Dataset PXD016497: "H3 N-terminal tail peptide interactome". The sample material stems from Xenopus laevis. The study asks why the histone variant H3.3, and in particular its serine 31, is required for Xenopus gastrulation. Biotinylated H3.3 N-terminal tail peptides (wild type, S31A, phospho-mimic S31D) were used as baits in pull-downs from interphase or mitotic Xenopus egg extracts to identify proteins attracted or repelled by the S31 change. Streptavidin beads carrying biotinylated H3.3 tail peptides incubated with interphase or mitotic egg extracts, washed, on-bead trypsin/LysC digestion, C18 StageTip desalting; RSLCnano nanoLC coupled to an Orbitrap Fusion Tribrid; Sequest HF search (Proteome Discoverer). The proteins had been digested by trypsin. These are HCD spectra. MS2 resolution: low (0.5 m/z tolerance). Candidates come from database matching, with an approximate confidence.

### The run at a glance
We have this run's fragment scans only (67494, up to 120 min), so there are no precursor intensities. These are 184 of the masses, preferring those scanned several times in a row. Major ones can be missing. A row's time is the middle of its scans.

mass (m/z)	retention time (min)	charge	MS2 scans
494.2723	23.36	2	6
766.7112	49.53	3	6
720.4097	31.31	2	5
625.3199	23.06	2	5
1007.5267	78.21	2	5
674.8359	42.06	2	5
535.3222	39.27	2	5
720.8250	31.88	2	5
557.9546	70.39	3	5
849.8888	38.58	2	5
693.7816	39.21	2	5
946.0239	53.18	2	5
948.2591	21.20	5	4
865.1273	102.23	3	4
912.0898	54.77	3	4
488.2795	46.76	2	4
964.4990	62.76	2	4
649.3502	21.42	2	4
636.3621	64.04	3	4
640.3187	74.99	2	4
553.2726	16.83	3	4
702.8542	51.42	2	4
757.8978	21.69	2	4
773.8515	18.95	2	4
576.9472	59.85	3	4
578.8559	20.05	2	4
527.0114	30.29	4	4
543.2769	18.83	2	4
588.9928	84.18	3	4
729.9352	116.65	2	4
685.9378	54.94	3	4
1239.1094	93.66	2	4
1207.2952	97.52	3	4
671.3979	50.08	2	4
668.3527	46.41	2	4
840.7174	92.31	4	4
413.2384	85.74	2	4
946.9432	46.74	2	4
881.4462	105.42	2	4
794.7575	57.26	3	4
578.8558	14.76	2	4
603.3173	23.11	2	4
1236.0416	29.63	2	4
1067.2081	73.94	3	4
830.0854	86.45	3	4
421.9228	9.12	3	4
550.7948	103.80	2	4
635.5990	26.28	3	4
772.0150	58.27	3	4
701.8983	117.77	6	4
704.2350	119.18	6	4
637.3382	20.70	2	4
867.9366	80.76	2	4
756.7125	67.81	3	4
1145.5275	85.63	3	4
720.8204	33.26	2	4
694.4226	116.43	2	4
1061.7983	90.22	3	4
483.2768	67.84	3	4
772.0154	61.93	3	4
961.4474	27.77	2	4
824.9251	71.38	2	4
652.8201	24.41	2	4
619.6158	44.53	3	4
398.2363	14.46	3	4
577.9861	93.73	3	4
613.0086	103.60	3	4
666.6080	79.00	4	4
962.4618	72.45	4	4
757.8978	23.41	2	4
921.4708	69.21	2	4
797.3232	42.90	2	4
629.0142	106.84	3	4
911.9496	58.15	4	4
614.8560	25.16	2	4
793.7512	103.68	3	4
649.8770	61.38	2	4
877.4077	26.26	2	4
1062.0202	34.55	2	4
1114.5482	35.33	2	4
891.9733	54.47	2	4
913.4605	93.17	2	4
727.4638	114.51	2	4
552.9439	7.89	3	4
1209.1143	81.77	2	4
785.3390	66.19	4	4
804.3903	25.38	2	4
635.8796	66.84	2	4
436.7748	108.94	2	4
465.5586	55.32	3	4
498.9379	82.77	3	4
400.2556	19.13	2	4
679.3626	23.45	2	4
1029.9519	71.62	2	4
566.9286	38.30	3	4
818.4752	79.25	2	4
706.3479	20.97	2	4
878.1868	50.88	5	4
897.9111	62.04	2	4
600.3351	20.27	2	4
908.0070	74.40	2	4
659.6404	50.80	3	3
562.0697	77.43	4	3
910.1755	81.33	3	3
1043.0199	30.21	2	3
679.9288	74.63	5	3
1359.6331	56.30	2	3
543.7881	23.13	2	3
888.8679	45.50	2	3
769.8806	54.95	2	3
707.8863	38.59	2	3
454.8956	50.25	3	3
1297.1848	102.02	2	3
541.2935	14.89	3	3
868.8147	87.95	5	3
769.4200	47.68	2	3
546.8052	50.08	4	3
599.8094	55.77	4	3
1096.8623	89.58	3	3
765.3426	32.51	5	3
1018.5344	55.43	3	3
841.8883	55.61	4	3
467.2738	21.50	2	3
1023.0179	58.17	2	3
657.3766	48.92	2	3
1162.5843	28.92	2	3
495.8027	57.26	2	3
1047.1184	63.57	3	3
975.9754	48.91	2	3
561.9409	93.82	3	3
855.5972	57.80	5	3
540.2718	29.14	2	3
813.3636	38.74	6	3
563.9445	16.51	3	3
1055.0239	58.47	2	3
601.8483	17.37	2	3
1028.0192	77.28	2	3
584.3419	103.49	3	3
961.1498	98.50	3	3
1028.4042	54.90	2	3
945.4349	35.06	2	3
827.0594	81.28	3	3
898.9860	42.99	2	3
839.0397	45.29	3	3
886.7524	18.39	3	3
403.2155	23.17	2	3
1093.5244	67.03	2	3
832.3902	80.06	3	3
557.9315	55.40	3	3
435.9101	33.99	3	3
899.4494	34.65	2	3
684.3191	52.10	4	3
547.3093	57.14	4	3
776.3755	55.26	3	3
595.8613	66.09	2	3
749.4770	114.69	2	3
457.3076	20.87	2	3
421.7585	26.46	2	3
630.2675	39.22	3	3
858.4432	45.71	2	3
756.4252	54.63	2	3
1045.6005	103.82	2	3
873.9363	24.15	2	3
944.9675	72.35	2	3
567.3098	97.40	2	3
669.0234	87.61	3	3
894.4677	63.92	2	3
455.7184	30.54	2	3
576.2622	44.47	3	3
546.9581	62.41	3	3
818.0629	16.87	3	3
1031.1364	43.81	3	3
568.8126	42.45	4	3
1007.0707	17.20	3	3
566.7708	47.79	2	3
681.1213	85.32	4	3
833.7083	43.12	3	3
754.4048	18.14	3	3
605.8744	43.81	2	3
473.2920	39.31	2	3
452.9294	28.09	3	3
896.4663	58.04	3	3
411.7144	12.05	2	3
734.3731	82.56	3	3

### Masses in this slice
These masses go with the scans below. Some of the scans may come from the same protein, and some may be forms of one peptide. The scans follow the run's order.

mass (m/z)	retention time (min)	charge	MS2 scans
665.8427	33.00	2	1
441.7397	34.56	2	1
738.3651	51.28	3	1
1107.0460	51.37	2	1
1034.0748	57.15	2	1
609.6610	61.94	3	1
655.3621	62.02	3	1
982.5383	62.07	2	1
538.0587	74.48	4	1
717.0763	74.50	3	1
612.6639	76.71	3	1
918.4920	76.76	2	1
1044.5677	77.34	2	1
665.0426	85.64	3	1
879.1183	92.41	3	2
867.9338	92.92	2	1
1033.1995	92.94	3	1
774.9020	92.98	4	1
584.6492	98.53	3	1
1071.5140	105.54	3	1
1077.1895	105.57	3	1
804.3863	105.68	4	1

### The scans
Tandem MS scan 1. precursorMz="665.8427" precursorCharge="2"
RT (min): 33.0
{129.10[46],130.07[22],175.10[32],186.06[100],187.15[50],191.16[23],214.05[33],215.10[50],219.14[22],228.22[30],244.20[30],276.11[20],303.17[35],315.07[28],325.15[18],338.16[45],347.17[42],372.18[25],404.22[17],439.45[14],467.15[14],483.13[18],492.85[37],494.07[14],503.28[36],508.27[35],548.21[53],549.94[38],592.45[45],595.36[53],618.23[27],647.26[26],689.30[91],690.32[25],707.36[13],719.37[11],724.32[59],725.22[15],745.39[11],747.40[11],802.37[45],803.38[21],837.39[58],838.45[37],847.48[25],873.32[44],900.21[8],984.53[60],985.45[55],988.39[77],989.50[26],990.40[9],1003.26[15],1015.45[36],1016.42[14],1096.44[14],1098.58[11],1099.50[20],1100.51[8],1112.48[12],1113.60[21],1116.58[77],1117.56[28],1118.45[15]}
Interpreted peaks:
y1: 175.10
a2: 191.16
b2: 219.14
y2: 338.16
b3: 347.17
y3: 467.15
y7++: 492.85
y9++: 592.45
y4: 595.36
y5-NH3: 707.36
b6-NH3: 719.37
y5: 724.32
y5 iso1: 725.22
y6: 837.39
y6 iso1: 838.45
b7-NH3: 847.48
y7: 984.53
y8: 1112.48
Candidates, best first:
#1 FAQFLEKEYR (confidence 99%)

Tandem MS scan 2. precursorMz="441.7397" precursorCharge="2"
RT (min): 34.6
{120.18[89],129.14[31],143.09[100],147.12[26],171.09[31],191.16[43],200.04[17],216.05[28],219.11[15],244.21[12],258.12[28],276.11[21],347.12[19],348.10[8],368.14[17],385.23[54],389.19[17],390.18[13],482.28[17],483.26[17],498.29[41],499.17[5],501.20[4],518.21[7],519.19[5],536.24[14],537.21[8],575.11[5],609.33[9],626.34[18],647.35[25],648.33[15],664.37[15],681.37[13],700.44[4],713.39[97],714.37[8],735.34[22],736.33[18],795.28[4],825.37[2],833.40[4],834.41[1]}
Relative to scan 1, this peptide measures about 448.21 Da lighter. The peaks in common include scan 1's b2 and b3. Moved by the same mass: that scan's y4 to 147.12 (y1 here), y5 to 276.11 (y2 here), y6 to 389.19 (y3 here), y7 to 536.24 (y4 here), y8 to 664.37 (y5 here).
Interpreted peaks:
y1-H2O: 129.14
y1: 147.12
a2: 191.16
b2: 219.11
y2-H2O: 258.12
y2: 276.11
b3: 347.12
y6++: 368.14
y3: 389.19
y4-H2O: 518.21
y4: 536.24
y5-NH3: 647.35
y5: 664.37
y6: 735.34
b6: 736.33
Candidates, best first:
#1 FAQFLEK (confidence 99%)

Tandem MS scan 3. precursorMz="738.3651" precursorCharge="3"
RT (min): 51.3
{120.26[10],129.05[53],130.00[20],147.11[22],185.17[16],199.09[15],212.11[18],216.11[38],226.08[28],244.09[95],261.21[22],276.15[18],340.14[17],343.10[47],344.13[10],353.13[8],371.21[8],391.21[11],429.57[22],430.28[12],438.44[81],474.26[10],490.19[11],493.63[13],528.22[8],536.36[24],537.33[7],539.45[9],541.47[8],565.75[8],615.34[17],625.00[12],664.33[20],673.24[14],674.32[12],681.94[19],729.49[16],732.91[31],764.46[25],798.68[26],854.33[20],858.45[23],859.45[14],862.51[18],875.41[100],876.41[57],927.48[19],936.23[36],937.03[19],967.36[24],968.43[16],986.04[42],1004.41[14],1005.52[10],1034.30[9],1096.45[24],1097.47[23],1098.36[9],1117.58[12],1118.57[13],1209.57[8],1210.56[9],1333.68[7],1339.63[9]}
Interpreted peaks:
y1-H2O: 129.05
y1: 147.11
a2: 216.11
b2-H2O: 226.08
b2: 244.09
y2: 261.21
b3: 343.10
y3-H2O: 371.21
y7++: 438.44
b4: 490.19
y4: 536.36
y4 iso1: 537.33
y5: 664.33
y13++: 798.68
y7-NH3: 858.45
y7-NH3 iso1: 859.45
y14++: 862.51
y7: 875.41
y7 iso1: 876.41
y15++: 936.23
b8: 967.36
b8 iso1: 968.43
y8: 1004.41
y8 iso1: 1005.52
b17++: 1034.30
b9: 1096.45
y9: 1117.58
b10: 1209.57
y11: 1333.68
Candidates, best first:
#1 NEVFKDFSELEPNKFQNK (confidence 99%)

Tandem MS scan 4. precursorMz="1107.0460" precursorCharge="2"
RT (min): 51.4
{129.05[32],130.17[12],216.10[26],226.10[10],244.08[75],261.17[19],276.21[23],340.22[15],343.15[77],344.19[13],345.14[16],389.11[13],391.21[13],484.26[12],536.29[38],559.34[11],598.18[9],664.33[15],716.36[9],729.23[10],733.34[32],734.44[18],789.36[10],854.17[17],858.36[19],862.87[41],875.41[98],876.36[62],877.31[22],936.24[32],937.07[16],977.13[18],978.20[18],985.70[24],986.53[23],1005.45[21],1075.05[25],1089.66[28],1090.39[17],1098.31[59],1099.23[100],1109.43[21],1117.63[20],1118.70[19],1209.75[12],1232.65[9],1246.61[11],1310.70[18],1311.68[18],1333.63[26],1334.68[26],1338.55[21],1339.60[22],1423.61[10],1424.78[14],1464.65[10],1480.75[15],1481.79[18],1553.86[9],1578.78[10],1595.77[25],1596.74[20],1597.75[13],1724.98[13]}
The same neutral mass as scan 3, at another charge and at about the same time. Recurring here: that scan's y2, y4, y5, y7, y9, y11, y14++ and y15++.
Interpreted peaks:
y1-H2O: 129.05
a2: 216.10
b2-H2O: 226.10
b2: 244.08
y2: 261.17
b3: 343.15
y3: 389.11
y4: 536.29
y9++: 559.34
y5: 664.33
b6-NH3: 716.36
b6: 733.34
b6 iso1: 734.44
y7-NH3: 858.36
y14++: 862.87
y7: 875.41
y7 iso1: 876.36
y15++: 936.24
y16++: 985.70
prec-H2O++: 1098.31
y9: 1117.63
y10: 1246.61
y11: 1333.63
y11 iso1: 1334.68
b11: 1338.55
y12: 1480.75
y13-NH3: 1578.78
y13: 1595.77
y13 iso1: 1596.74
Candidates, best first:
#1 NEVFKDFSELEPNKFQNK (confidence 99%)

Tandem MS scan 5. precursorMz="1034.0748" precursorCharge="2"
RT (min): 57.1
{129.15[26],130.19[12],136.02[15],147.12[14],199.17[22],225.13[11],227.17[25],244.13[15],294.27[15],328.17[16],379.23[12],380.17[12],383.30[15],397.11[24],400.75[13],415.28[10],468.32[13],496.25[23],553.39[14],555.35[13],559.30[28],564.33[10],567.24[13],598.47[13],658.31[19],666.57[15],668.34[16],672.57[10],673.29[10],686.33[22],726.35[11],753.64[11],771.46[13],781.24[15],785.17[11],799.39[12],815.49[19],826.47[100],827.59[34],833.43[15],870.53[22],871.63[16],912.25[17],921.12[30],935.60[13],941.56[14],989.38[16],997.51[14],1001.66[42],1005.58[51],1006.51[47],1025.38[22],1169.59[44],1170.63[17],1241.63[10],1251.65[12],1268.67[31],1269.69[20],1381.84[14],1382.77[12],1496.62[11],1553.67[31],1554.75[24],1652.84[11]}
Interpreted peaks:
y1-H2O: 129.15
y1: 147.12
a2: 199.17
b2: 227.17
b3: 328.17
b4-H2O: 397.11
b4: 415.28
b5-H2O: 496.25
b6-H2O: 553.39
y5: 559.30
y6 or a7: 658.31
b7-H2O: 668.34
b7: 686.33
a8: 771.46
b8: 799.39
y8: 826.47
y8 iso1: 827.59
a9 or y17++: 870.53
y18++: 921.12
y9: 941.56
y11: 1169.59
y11 iso1: 1170.63
b12: 1241.63
y12-NH3: 1251.65
y12: 1268.67
y12 iso1: 1269.69
y13: 1381.84
y13 iso1: 1382.77
y14: 1496.62
y15: 1553.67
y15 iso1: 1554.75
y16: 1652.84
Candidates, best first:
#1 LITSVGDIVNNDPAVGNKLK (confidence 99%)

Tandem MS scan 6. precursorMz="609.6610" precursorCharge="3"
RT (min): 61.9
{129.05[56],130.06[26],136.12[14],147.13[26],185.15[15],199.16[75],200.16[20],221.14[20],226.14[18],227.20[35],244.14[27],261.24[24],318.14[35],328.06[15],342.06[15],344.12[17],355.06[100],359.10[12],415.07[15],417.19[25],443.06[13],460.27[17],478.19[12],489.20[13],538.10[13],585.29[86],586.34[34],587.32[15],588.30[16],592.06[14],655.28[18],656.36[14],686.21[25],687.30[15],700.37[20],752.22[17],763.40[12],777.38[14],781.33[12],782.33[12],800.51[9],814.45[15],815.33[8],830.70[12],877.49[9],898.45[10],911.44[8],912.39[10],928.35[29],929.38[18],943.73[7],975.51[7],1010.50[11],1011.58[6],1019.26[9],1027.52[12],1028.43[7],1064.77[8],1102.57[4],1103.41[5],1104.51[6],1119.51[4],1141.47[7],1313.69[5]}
Interpreted peaks:
y1-H2O: 129.05
y1: 147.13
a2: 199.16
b2: 227.20
y2-NH3: 244.14
y2: 261.24
y3: 318.14
b3: 328.06
y4: 417.19
y6: 585.29
y6 iso1: 586.34
y7: 700.37
y16++: 800.51
y8: 814.45
y8 iso1: 815.33
b9: 898.45
y9-NH3: 911.44
y9: 928.35
y9 iso1: 929.38
y10-NH3: 1010.50
y10-NH3 iso1: 1011.58
y10: 1027.52
y10 iso1: 1028.43
Candidates, best first:
#1 LITSVGDIVNNDPAVGNK with an M+1 precursor (confidence 98%)

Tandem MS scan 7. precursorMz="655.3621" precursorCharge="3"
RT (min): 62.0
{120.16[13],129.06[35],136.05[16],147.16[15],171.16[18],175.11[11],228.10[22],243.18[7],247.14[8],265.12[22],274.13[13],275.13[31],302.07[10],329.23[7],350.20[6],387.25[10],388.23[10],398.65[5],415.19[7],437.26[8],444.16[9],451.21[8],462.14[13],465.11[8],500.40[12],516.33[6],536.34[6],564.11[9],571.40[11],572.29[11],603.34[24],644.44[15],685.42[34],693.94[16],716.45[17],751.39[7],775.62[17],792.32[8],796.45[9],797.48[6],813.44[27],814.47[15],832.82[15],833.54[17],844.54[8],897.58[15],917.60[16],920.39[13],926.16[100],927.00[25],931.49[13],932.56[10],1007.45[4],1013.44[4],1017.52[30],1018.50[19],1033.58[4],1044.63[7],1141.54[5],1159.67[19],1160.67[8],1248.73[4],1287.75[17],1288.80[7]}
Interpreted peaks:
y1-H2O: 129.06
immonium Y: 136.05
y1: 147.16
b2: 171.16
y2: 275.13
y10+++ or a4: 387.25
y3: 388.23
b4: 415.19
y4: 516.33
y10-H2O++: 571.40
y5: 603.34
y11++: 644.44
y12++: 693.94
y6: 716.45
y13++: 775.62
y14++: 832.82
y7: 844.54
y15++: 897.58
b8: 920.39
y16++: 926.16
y8: 931.49
y8 iso1: 932.56
b9: 1033.58
y9: 1044.63
y10: 1159.67
y10 iso1: 1160.67
b11: 1248.73
y11: 1287.75
y11 iso1: 1288.80
Candidates, best first:
#1 IGEDYVKDLSQLSQLKK (confidence 99%)

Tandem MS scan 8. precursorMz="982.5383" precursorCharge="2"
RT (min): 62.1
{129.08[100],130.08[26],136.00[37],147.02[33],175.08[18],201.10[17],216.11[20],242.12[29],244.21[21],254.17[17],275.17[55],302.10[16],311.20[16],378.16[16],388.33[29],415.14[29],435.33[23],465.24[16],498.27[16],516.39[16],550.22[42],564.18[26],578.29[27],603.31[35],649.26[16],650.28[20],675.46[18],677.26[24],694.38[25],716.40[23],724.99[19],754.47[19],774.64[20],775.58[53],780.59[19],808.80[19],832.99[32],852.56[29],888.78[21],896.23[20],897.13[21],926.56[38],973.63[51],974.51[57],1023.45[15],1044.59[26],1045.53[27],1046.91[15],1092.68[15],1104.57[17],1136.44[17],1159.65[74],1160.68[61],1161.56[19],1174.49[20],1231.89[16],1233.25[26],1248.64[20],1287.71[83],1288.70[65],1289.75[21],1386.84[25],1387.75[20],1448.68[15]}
The same neutral mass as scan 7, in a different charge state and at about the same time. Recurring here: scan 7's y4, y5, y6, y9, y10, y11, y13++ and y14++.
Interpreted peaks:
y1-H2O: 129.08
immonium Y: 136.00
y1: 147.02
y2: 275.17
y3: 388.33
b4: 415.14
y4-H2O: 498.27
y4: 516.39
a5: 550.22
b5: 578.29
y5: 603.31
a6: 649.26
b6: 677.26
y6: 716.40
b13++: 724.99
y13++: 775.58
y14++: 832.99
prec-H2O++: 973.63
prec-NH3++: 974.51
y9: 1044.59
y10: 1159.65
y10 iso1: 1160.68
b11: 1248.64
y11: 1287.71
y11 iso1: 1288.70
y12: 1386.84
y12 iso1: 1387.75
b13: 1448.68
Candidates, best first:
#1 IGEDYVKDLSQLSQLKK (confidence 99%)

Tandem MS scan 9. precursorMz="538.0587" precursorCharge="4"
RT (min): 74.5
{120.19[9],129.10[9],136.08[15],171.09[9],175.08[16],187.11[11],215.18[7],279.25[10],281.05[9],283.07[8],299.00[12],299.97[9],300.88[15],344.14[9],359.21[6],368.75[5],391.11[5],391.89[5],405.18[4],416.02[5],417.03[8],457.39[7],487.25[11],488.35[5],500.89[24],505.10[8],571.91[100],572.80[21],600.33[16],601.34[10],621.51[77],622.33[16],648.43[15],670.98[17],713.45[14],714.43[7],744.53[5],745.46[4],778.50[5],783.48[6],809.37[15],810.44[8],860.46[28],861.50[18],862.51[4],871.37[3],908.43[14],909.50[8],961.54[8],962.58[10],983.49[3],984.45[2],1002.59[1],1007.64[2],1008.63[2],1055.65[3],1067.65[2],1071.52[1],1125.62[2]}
Interpreted peaks:
immonium F: 120.19
immonium Y: 136.08
y1: 175.08
y4++: 279.25
b6++: 405.18
y7++: 457.39
y8++: 500.89
y10++: 571.91
y11++: 621.51
y12++: 670.98
y13++: 744.53
y6-NH3: 783.48
b6: 809.37
b6 iso1: 810.44
b7: 908.43
b7 iso1: 909.50
y8-NH3: 983.49
y8-NH3 iso1: 984.45
b8: 1007.64
b8 iso1: 1008.63
y9: 1071.52
y10-NH3: 1125.62
Candidates, best first:
#1 LKQEYFVVAASLQDIIRR (confidence 99%)

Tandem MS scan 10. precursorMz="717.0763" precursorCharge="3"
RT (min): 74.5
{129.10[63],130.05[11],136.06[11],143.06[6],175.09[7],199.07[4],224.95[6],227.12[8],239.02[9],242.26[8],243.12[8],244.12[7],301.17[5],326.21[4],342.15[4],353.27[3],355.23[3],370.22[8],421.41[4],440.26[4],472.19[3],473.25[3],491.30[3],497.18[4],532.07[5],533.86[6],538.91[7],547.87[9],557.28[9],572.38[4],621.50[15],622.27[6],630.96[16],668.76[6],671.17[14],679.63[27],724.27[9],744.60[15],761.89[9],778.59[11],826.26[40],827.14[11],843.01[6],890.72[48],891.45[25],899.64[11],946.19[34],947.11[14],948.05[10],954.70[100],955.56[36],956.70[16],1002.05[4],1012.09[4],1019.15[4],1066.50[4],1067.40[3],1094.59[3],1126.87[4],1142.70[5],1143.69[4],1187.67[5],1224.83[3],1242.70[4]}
Same neutral mass as scan 9, at another charge and at about the same time. The peaks in common include that scan's y1, y11++, y12++ and y13++.
Interpreted peaks:
immonium Y: 136.06
y1: 175.09
b2: 242.26
a3: 342.15
b3-NH3: 353.27
b3: 370.22
y4: 557.28
y11++: 621.50
y12++: 671.17
y17+++: 679.63
y13++: 744.60
y14++: 826.26
y15++: 890.72
b7-NH3: 891.45
y16++: 954.70
y10: 1142.70
y10 iso1: 1143.69
Candidates, best first:
#1 LKQEYFVVAASLQDIIRR (confidence 99%)

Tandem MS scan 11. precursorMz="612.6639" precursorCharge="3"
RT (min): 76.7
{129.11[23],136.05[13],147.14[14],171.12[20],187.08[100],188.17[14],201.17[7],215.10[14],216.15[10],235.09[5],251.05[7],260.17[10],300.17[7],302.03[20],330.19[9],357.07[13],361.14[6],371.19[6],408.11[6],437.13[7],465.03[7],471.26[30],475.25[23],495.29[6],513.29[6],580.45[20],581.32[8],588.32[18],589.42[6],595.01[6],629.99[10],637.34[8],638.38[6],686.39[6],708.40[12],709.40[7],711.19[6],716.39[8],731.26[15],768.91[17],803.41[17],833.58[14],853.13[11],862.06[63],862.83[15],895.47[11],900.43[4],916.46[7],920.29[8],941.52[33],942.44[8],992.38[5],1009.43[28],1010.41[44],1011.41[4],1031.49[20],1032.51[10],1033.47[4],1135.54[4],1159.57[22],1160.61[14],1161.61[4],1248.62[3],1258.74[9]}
Relative to scan 8, the neutral mass is about 128.09 Da lighter. Recurring here: that scan's b11 and y1. Moved by the same mass: that scan's y3 to 260.17 (y2 here), y5 to 475.25 (y4 here), y6 to 588.32 (y5 here), y9 to 916.46 (y8 here), y10 to 1031.49 (y9 here).
Interpreted peaks:
y1-H2O: 129.11
immonium Y: 136.05
y1: 147.14
b2: 171.12
y2: 260.17
b3: 300.17
y3-NH3: 371.19
y4: 475.25
y10++: 580.45
y5: 588.32
y5 iso1: 589.42
y11++: 629.99
y6: 716.39
y13++: 768.91
y7: 803.41
y14++: 833.58
y15-H2O++: 853.13
y15++: 862.06
y8: 916.46
b8: 920.29
y9: 1031.49
y9 iso1: 1032.51
y10: 1159.57
y10 iso1: 1160.61
b11: 1248.62
y11: 1258.74
Candidates, best first:
#1 IGEDYVKDLSQLSQLK (confidence 99%)

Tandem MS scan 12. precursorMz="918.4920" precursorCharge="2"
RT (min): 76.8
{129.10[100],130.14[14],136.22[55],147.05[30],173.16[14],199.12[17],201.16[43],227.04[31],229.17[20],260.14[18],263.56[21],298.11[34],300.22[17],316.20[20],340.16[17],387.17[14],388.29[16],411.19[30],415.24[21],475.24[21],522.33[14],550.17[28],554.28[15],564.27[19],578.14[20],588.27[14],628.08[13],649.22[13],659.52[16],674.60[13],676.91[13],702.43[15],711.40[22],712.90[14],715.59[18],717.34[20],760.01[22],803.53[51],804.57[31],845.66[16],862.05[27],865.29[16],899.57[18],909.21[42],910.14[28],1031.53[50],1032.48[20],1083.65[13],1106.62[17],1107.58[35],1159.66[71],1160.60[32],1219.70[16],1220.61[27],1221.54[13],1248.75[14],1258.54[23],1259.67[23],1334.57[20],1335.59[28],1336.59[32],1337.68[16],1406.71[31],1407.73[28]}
The same neutral mass as scan 11, at another charge and at about the same time. The peaks in common include scan 11's y1, y2, y4, y5, y7, y9, y10 and y15++.
Interpreted peaks:
y1-H2O: 129.10
immonium Y: 136.22
y1: 147.05
y2: 260.14
b3: 300.22
a4: 387.17
y3: 388.29
b4: 415.24
y4: 475.24
a5: 550.17
b5: 578.14
y5: 588.27
a6: 649.22
y12++: 711.40
y7: 803.53
y7 iso1: 804.57
y15++: 862.05
prec-H2O++: 909.21
y9: 1031.53
y9 iso1: 1032.48
y10: 1159.66
y10 iso1: 1160.60
a11: 1220.61
Candidates, best first:
#1 IGEDYVKDLSQLSQLK (confidence 99%)

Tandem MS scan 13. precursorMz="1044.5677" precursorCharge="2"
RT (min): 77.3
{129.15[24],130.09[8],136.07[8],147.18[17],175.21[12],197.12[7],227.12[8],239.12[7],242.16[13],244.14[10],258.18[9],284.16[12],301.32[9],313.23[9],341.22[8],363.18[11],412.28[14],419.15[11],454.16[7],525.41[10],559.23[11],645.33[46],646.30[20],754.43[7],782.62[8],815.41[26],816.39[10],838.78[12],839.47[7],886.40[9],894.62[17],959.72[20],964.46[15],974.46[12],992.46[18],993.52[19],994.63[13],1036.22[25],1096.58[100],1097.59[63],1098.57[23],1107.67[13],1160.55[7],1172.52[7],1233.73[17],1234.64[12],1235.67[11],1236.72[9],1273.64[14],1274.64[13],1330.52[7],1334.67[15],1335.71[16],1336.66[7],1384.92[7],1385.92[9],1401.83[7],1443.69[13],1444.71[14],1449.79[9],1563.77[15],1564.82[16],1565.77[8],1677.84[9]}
Interpreted peaks:
y1: 175.21
b3: 284.16
b4: 412.28
y3: 419.15
b5: 525.41
y5: 645.33
y5 iso1: 646.30
b7: 754.43
y14++: 782.62
y7: 815.41
y7 iso1: 816.39
y17++: 959.72
a9: 964.46
b9-H2O: 974.46
b9: 992.46
y10: 1096.58
y10 iso1: 1097.59
b11: 1160.55
y11: 1233.73
y11 iso1: 1234.64
b12: 1273.64
b12 iso1: 1274.64
b13: 1330.52
y12: 1334.67
b14: 1443.69
b14 iso1: 1444.71
y13: 1449.79
y14: 1563.77
y14 iso1: 1564.82
Candidates, best first:
#1 VAIQLNDTHPALGIPELMR (confidence 99%)

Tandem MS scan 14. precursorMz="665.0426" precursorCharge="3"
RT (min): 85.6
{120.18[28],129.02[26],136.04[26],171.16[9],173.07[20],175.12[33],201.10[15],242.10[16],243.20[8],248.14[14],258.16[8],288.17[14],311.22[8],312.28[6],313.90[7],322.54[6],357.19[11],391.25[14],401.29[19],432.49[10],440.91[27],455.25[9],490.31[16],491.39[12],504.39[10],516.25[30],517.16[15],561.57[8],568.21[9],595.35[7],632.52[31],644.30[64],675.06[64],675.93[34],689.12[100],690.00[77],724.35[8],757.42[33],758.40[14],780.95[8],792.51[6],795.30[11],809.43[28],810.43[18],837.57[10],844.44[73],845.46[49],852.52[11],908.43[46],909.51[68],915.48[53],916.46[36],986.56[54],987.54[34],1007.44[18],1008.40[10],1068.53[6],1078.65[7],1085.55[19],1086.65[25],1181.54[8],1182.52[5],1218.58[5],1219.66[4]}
Against scan 9, this peptide measures about 156.10 Da lighter. Recurring here: scan 9's b6, b7, b8 and y1. Moved by the same mass, divided by the ion's charge: that scan's y4++ to 201.10 (y3++ here), y9 to 915.48 (y8 here).
Interpreted peaks:
immonium F: 120.18
immonium Y: 136.04
y1: 175.12
y3++: 201.10
b2: 242.10
y2: 288.17
y3: 401.29
b8++: 504.39
y4: 516.25
y5: 644.30
b12++: 675.06
y6: 757.42
y6 iso1: 758.40
b6: 809.43
b6 iso1: 810.43
y7: 844.44
y7 iso1: 845.46
b7: 908.43
y8: 915.48
y8 iso1: 916.46
y9: 986.56
y9 iso1: 987.54
b8: 1007.44
b8 iso1: 1008.40
y10-NH3: 1068.53
b9: 1078.65
y10: 1085.55
b11-H2O: 1218.58
b11-H2O iso1: 1219.66
Candidates, best first:
#1 LKQEYFVVAASLQDIIR (confidence 99%)

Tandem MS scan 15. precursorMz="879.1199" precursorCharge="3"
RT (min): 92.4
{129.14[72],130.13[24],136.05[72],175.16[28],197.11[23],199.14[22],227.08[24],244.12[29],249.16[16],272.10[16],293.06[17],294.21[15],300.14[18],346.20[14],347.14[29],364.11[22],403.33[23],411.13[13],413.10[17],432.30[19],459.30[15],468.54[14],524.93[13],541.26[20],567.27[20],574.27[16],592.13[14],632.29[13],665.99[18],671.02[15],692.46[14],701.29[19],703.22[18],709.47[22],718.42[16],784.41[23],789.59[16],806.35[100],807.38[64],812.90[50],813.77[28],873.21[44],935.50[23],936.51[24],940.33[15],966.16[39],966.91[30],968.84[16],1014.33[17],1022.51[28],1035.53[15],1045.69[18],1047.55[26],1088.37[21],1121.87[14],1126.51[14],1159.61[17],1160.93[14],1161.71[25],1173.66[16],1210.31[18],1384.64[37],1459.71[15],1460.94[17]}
Interpreted peaks:
immonium Y: 136.05
y1: 175.16
y2: 272.10
b2: 293.06
b3-H2O: 346.20
b3: 364.11
b4-H2O: 459.30
b5-H2O: 574.27
b5: 592.13
y6-NH3: 692.46
y6: 709.47
y7: 806.35
y7 iso1: 807.38
y17++: 966.16
y18++: 1022.51
y9 or b9: 1047.55
y10: 1160.93
b21-H2O++: 1173.66
y13: 1459.71
Candidates, best first:
#1 EYALDIWGVEPSDLKIPPPNEPR (confidence 99%)

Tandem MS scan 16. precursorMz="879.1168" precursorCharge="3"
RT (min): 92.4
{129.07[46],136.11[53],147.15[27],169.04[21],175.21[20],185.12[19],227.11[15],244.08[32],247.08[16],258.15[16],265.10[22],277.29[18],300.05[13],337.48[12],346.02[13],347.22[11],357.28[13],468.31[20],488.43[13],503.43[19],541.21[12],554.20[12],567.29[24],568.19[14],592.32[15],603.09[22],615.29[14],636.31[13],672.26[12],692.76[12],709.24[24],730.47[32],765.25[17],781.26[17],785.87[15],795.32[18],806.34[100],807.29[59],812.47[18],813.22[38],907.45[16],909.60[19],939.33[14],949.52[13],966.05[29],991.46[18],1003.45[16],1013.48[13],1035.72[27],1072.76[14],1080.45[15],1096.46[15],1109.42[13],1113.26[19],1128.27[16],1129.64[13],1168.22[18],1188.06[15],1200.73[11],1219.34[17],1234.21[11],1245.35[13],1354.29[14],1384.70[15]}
Same precursor as scan 15 and at about the same time. Shared peaks include scan 15's b5, y1, y6, y7 and y17++.
Interpreted peaks:
immonium Y: 136.11
y1: 175.21
y4++: 258.15
a2: 265.10
b3-H2O: 346.02
b5: 592.32
y6: 709.24
y13++: 730.47
b14-H2O++ or y14-H2O++: 785.87
y14++ or b14++: 795.32
y7: 806.34
y7 iso1: 807.29
y17++: 966.05
b18-H2O++: 1003.45
y19++: 1080.45
Candidates, best first:
#1 EYALDIWGVEPSDLKIPPPNEPR (confidence 90%)

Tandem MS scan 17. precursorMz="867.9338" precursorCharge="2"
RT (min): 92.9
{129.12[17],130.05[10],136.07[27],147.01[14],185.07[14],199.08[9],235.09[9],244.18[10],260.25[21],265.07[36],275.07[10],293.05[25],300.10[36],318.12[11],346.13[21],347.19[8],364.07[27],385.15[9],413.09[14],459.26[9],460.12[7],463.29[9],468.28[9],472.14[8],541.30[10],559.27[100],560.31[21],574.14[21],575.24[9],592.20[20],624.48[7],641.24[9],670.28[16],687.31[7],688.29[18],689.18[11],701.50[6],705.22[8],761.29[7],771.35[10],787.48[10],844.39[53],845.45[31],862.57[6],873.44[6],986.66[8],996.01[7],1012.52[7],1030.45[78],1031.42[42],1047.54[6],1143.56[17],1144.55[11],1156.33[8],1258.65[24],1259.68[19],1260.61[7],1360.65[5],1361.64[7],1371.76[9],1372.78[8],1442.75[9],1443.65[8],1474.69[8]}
Compared with scan 15, the neutral mass is about 900.48 Da lighter. Shared peaks include that scan's b2, b3 and b5. Shifted by that mass: scan 15's y10 to 260.25 (y2 here), y13 to 559.27 (y5 here).
Interpreted peaks:
y1-H2O: 129.12
immonium Y: 136.07
y1: 147.01
y2: 260.25
a2: 265.07
b2-H2O: 275.07
b2: 293.05
b3-H2O: 346.13
b3: 364.07
y7-H2O++: 385.15
b4-H2O: 459.26
y5-H2O: 541.30
y5: 559.27
y5 iso1: 560.31
b5-H2O: 574.14
b5-H2O iso1: 575.24
b5: 592.20
y6-H2O: 670.28
b6-H2O: 687.31
y6: 688.29
b6: 705.22
y7: 787.48
y8: 844.39
y8 iso1: 845.45
b7-H2O: 873.44
y9-H2O: 1012.52
y9: 1030.45
y9 iso1: 1031.42
b9: 1047.54
y10: 1143.56
y10 iso1: 1144.55
y11: 1258.65
y11 iso1: 1259.68
b12: 1360.65
y12: 1371.76
y12 iso1: 1372.78
y13: 1442.75
y13 iso1: 1443.65
Candidates, best first:
#1 EYALDIWGVEPSDLK (confidence 99%)

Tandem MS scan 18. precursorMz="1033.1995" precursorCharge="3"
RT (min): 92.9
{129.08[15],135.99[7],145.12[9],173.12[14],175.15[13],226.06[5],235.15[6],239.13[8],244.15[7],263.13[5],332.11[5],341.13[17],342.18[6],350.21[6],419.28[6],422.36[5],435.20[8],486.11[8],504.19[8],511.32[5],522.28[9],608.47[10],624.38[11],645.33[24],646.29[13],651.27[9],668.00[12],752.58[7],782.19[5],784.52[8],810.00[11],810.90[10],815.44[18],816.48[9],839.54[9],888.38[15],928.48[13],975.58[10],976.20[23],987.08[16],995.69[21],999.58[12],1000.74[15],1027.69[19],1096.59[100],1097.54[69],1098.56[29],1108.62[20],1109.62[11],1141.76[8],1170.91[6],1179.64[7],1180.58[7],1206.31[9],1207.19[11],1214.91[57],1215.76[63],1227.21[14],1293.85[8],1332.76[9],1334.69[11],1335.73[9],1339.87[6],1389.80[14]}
Interpreted peaks:
a2: 145.12
b2: 173.12
y1: 175.15
y3: 419.28
b4: 435.20
b5-H2O: 504.19
b5 or y14+++: 522.28
y5: 645.33
y5 iso1: 646.29
b6-H2O: 651.27
y12++ or b18+++: 668.00
y7: 815.44
y7 iso1: 816.48
y24+++: 888.38
y8: 928.48
y26+++: 975.58
y9: 999.58
y10: 1096.59
y10 iso1: 1097.54
b10 or y20++: 1108.62
b21++: 1141.76
b11: 1179.64
b11 iso1: 1180.58
y22++: 1214.91
y11-H2O: 1215.76
y12: 1334.69
y12 iso1: 1335.73
b25++: 1339.87
Candidates, best first:
#1 TAFDSFPDKVAIQLNDTHPALGIPELMR with an M+1 precursor (confidence 85%)
#2 TAFDSFPDKVAIQLN(+0.98)DTHPALGIPELMR (confidence 10%)
The 1 Da shift has two readings: isotope or deamidation.

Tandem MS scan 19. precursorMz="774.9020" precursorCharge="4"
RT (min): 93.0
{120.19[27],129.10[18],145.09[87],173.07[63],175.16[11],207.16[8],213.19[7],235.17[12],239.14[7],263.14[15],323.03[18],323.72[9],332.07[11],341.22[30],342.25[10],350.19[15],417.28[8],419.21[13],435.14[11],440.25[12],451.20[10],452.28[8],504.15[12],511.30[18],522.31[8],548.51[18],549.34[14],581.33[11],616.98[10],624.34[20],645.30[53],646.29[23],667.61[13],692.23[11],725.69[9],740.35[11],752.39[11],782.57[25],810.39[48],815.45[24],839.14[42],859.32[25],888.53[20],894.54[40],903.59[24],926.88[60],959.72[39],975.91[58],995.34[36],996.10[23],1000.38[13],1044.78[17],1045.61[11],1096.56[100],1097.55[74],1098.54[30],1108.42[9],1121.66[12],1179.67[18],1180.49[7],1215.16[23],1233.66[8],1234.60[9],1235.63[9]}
Against scan 13, the neutral mass is about 1008.46 Da heavier. The peaks in common include that scan's y1, y3, y5, y7, y10, y11, y14++ and y17++.
Interpreted peaks:
immonium F: 120.19
a2: 145.09
b2: 173.07
y1: 175.16
b4-H2O: 417.28
y3: 419.21
b4: 435.14
b5-H2O: 504.15
b5: 522.31
y5: 645.30
y5 iso1: 646.29
y13++: 725.69
y6-H2O: 740.35
y14++: 782.57
y22+++: 810.39
y7: 815.45
y15++: 839.14
y23+++: 859.32
y25+++: 926.88
y17++: 959.72
y26+++: 975.91
y18++: 995.34
y19++: 1044.78
y10: 1096.56
y10 iso1: 1097.55
b10: 1108.42
b11: 1179.67
b11 iso1: 1180.49
y11: 1233.66
Candidates, best first:
#1 TAFDSFPDKVAIQLNDTHPALGIPELMR (confidence 99%)

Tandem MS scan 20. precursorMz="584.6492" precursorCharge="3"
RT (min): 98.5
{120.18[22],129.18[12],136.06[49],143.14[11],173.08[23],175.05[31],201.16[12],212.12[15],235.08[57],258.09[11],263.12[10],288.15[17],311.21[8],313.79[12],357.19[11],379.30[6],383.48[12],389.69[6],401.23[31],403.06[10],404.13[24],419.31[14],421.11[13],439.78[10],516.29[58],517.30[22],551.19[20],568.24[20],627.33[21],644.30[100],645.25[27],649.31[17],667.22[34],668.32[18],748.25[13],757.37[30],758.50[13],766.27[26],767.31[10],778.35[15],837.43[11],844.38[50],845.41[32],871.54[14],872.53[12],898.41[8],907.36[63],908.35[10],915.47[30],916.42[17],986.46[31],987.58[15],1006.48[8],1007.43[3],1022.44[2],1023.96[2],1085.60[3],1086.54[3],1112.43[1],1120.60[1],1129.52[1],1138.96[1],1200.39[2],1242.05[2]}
Compared with scan 14, the neutral mass is about 241.18 Da lighter. The peaks in common include that scan's y3++, y4, y5, y6, y7, y8, y9 and y10. Moved by the same mass: that scan's b6 to 568.24 (b4 here), b7 to 667.22 (b5 here), b8 to 766.27 (b6 here), b9 to 837.43 (b7 here).
Interpreted peaks:
immonium Y: 136.06
y1: 175.05
y3++: 201.16
b2: 258.09
y2: 288.15
y6++: 379.30
y3: 401.23
b3-H2O: 403.06
b3-NH3: 404.13
b7++: 419.31
b3: 421.11
y4: 516.29
y4 iso1: 517.30
b4-NH3: 551.19
b4: 568.24
y5-NH3: 627.33
y5: 644.30
y5 iso1: 645.25
b5-H2O: 649.31
b5: 667.22
b5 iso1: 668.32
b6-H2O or y13++: 748.25
y6: 757.37
y6 iso1: 758.50
b6: 766.27
b6 iso1: 767.31
b7: 837.43
y7: 844.38
y7 iso1: 845.41
y8-NH3: 898.41
y8: 915.47
y8 iso1: 916.42
y9: 986.46
y9 iso1: 987.58
y10: 1085.60
Candidates, best first:
#1 QEYFVVAASLQDIIR (confidence 99%)

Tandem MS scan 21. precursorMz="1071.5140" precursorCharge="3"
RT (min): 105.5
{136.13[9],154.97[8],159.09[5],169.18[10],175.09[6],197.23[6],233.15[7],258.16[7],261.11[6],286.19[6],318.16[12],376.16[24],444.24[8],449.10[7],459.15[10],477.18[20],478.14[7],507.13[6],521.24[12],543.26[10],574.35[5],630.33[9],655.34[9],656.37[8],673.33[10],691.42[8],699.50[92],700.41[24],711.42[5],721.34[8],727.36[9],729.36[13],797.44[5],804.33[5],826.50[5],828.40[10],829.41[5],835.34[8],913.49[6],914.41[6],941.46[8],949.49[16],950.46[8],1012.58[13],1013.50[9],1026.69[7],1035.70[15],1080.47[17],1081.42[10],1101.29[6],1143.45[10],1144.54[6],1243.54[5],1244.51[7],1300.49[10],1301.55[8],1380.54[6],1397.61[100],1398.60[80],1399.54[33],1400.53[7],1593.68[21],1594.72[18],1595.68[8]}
Interpreted peaks:
immonium Y: 136.13
y1: 175.09
a2: 258.16
y4++: 261.11
b2: 286.19
y4: 521.24
b5: 630.33
y12++: 699.50
b6-H2O: 711.42
y6: 721.34
b6: 729.36
y14++: 797.44
b7: 828.40
b7 iso1: 829.41
y7: 835.34
a8: 913.49
b8: 941.46
y8: 949.49
y8 iso1: 950.46
b9: 1012.58
b9 iso1: 1013.50
y18++: 1035.70
y9: 1080.47
y9 iso1: 1081.42
b10: 1143.45
b10 iso1: 1144.54
y10: 1243.54
y11: 1300.49
y11 iso1: 1301.55
y12-NH3: 1380.54
y12: 1397.61
y12 iso1: 1398.60
y14: 1593.68
y14 iso1: 1594.72
Candidates, best first:
#1 WVDTQVVLAMPYDTPVPGYMNNTVNTMR (confidence 99%)

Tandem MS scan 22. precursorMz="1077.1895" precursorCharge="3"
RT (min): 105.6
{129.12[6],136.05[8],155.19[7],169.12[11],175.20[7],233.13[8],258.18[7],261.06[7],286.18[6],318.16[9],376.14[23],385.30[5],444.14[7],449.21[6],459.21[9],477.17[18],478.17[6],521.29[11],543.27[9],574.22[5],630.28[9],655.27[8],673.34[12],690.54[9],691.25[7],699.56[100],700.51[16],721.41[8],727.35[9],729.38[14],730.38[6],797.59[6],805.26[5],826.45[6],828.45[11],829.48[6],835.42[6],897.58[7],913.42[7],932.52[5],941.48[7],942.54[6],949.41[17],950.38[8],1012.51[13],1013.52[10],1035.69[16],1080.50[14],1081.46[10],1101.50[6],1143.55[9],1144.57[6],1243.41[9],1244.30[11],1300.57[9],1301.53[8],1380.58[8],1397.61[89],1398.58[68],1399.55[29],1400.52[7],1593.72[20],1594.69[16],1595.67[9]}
Interpreted peaks:
immonium Y: 136.05
y1: 175.20
a2: 258.18
y4++: 261.06
b2: 286.18
y4: 521.29
b5: 630.28
y12++: 699.56
y6: 721.41
b6: 729.38
b6 iso1: 730.38
y14++: 797.59
b7: 828.45
b7 iso1: 829.48
y7: 835.42
y8-NH3: 932.52
b8: 941.48
y8: 949.41
y8 iso1: 950.38
b9: 1012.51
b9 iso1: 1013.52
y18++: 1035.69
y9: 1080.50
y9 iso1: 1081.46
y10: 1243.41
y11: 1300.57
y11 iso1: 1301.53
y12-NH3: 1380.58
y12: 1397.61
y12 iso1: 1398.58
y14: 1593.72
y14 iso1: 1594.69
Candidates, best first:
#1 WVDTQVVLAM(+15.99)PYDTPVPGYMNNTVNTMR with an M+1 precursor (confidence 90%)

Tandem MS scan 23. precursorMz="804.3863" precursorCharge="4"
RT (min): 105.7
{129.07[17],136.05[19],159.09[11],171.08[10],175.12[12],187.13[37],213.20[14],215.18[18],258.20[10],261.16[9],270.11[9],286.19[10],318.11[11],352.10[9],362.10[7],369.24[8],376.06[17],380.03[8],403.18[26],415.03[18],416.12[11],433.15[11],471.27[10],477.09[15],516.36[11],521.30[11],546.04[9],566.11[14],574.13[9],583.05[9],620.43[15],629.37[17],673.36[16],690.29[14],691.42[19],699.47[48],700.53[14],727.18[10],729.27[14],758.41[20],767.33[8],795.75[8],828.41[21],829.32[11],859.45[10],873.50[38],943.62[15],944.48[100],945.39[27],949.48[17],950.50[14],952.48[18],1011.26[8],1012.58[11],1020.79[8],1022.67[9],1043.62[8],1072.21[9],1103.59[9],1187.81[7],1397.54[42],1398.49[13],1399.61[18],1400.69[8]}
Interpreted peaks:
immonium Y: 136.05
immonium W: 159.09
y1: 175.12
a2: 258.20
y4++: 261.16
b2: 286.19
y4: 521.30
y5: 620.43
y12++: 699.47
b6: 729.27
b7: 828.41
b7 iso1: 829.32
y8: 949.48
b9: 1012.58
y12: 1397.54
y12 iso1: 1398.49
Candidates, best first:
#1 WVDTQVVLAMPYDTPVPGYMNNTVNTMR with an M+2 precursor (confidence 90%)

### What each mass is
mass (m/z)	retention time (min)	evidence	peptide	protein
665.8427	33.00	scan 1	FAQFLEKEYR	a variant or close relative of pygl.S
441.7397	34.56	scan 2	FAQFLEK	a variant or close relative of pygl.S
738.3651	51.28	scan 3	NEVFKDFSELEPNKFQNK	a variant or close relative of pygl.S
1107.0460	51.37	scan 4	NEVFKDFSELEPNKFQNK	a variant or close relative of pygl.S
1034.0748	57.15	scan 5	LITSVGDIVNNDPAVGNKLK	a variant or close relative of pygl.S
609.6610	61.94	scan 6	LITSVGDIVNNDPAVGNK with an M+1 precursor	a variant or close relative of pygl.S
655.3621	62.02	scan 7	IGEDYVKDLSQLSQLKK	a variant or close relative of pygl.S
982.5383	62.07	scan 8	IGEDYVKDLSQLSQLKK	a variant or close relative of pygl.S
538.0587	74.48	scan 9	LKQEYFVVAASLQDIIRR	pygl.S
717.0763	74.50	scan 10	LKQEYFVVAASLQDIIRR	pygl.S
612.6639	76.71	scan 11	IGEDYVKDLSQLSQLK	a variant or close relative of pygl.S
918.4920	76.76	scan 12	IGEDYVKDLSQLSQLK	a variant or close relative of pygl.S
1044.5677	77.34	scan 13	VAIQLNDTHPALGIPELMR	pygl.S
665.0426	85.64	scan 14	LKQEYFVVAASLQDIIR	pygl.S
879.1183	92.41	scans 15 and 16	EYALDIWGVEPSDLKIPPPNEPR	a variant or close relative of pygl.S
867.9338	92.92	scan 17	EYALDIWGVEPSDLK	a variant or close relative of pygl.S
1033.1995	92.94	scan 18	TAFDSFPDKVAIQLNDTHPALGIPELMR with an M+1 precursor	a variant or close relative of pygl.S
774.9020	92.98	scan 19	TAFDSFPDKVAIQLNDTHPALGIPELMR	a variant or close relative of pygl.S
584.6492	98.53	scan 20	QEYFVVAASLQDIIR	pygl.S
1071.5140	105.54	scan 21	WVDTQVVLAMPYDTPVPGYMNNTVNTMR	pygl.S
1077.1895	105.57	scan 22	WVDTQVVLAM(+15.99)PYDTPVPGYMNNTVNTMR with an M+1 precursor	pygl.S
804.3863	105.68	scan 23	WVDTQVVLAMPYDTPVPGYMNNTVNTMR with an M+2 precursor	pygl.S

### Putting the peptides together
- Scans 1, 2, 3, 4, 5, 6, 7, 8, 9, 10, 11, 12, 13, 14, 15, 16, 17, 18, 19, 20, 21, 22 and 23: 15 peptides of Alpha-1,4 glucan phosphorylase (pygl.S, Q63ZG6) or of its close relatives.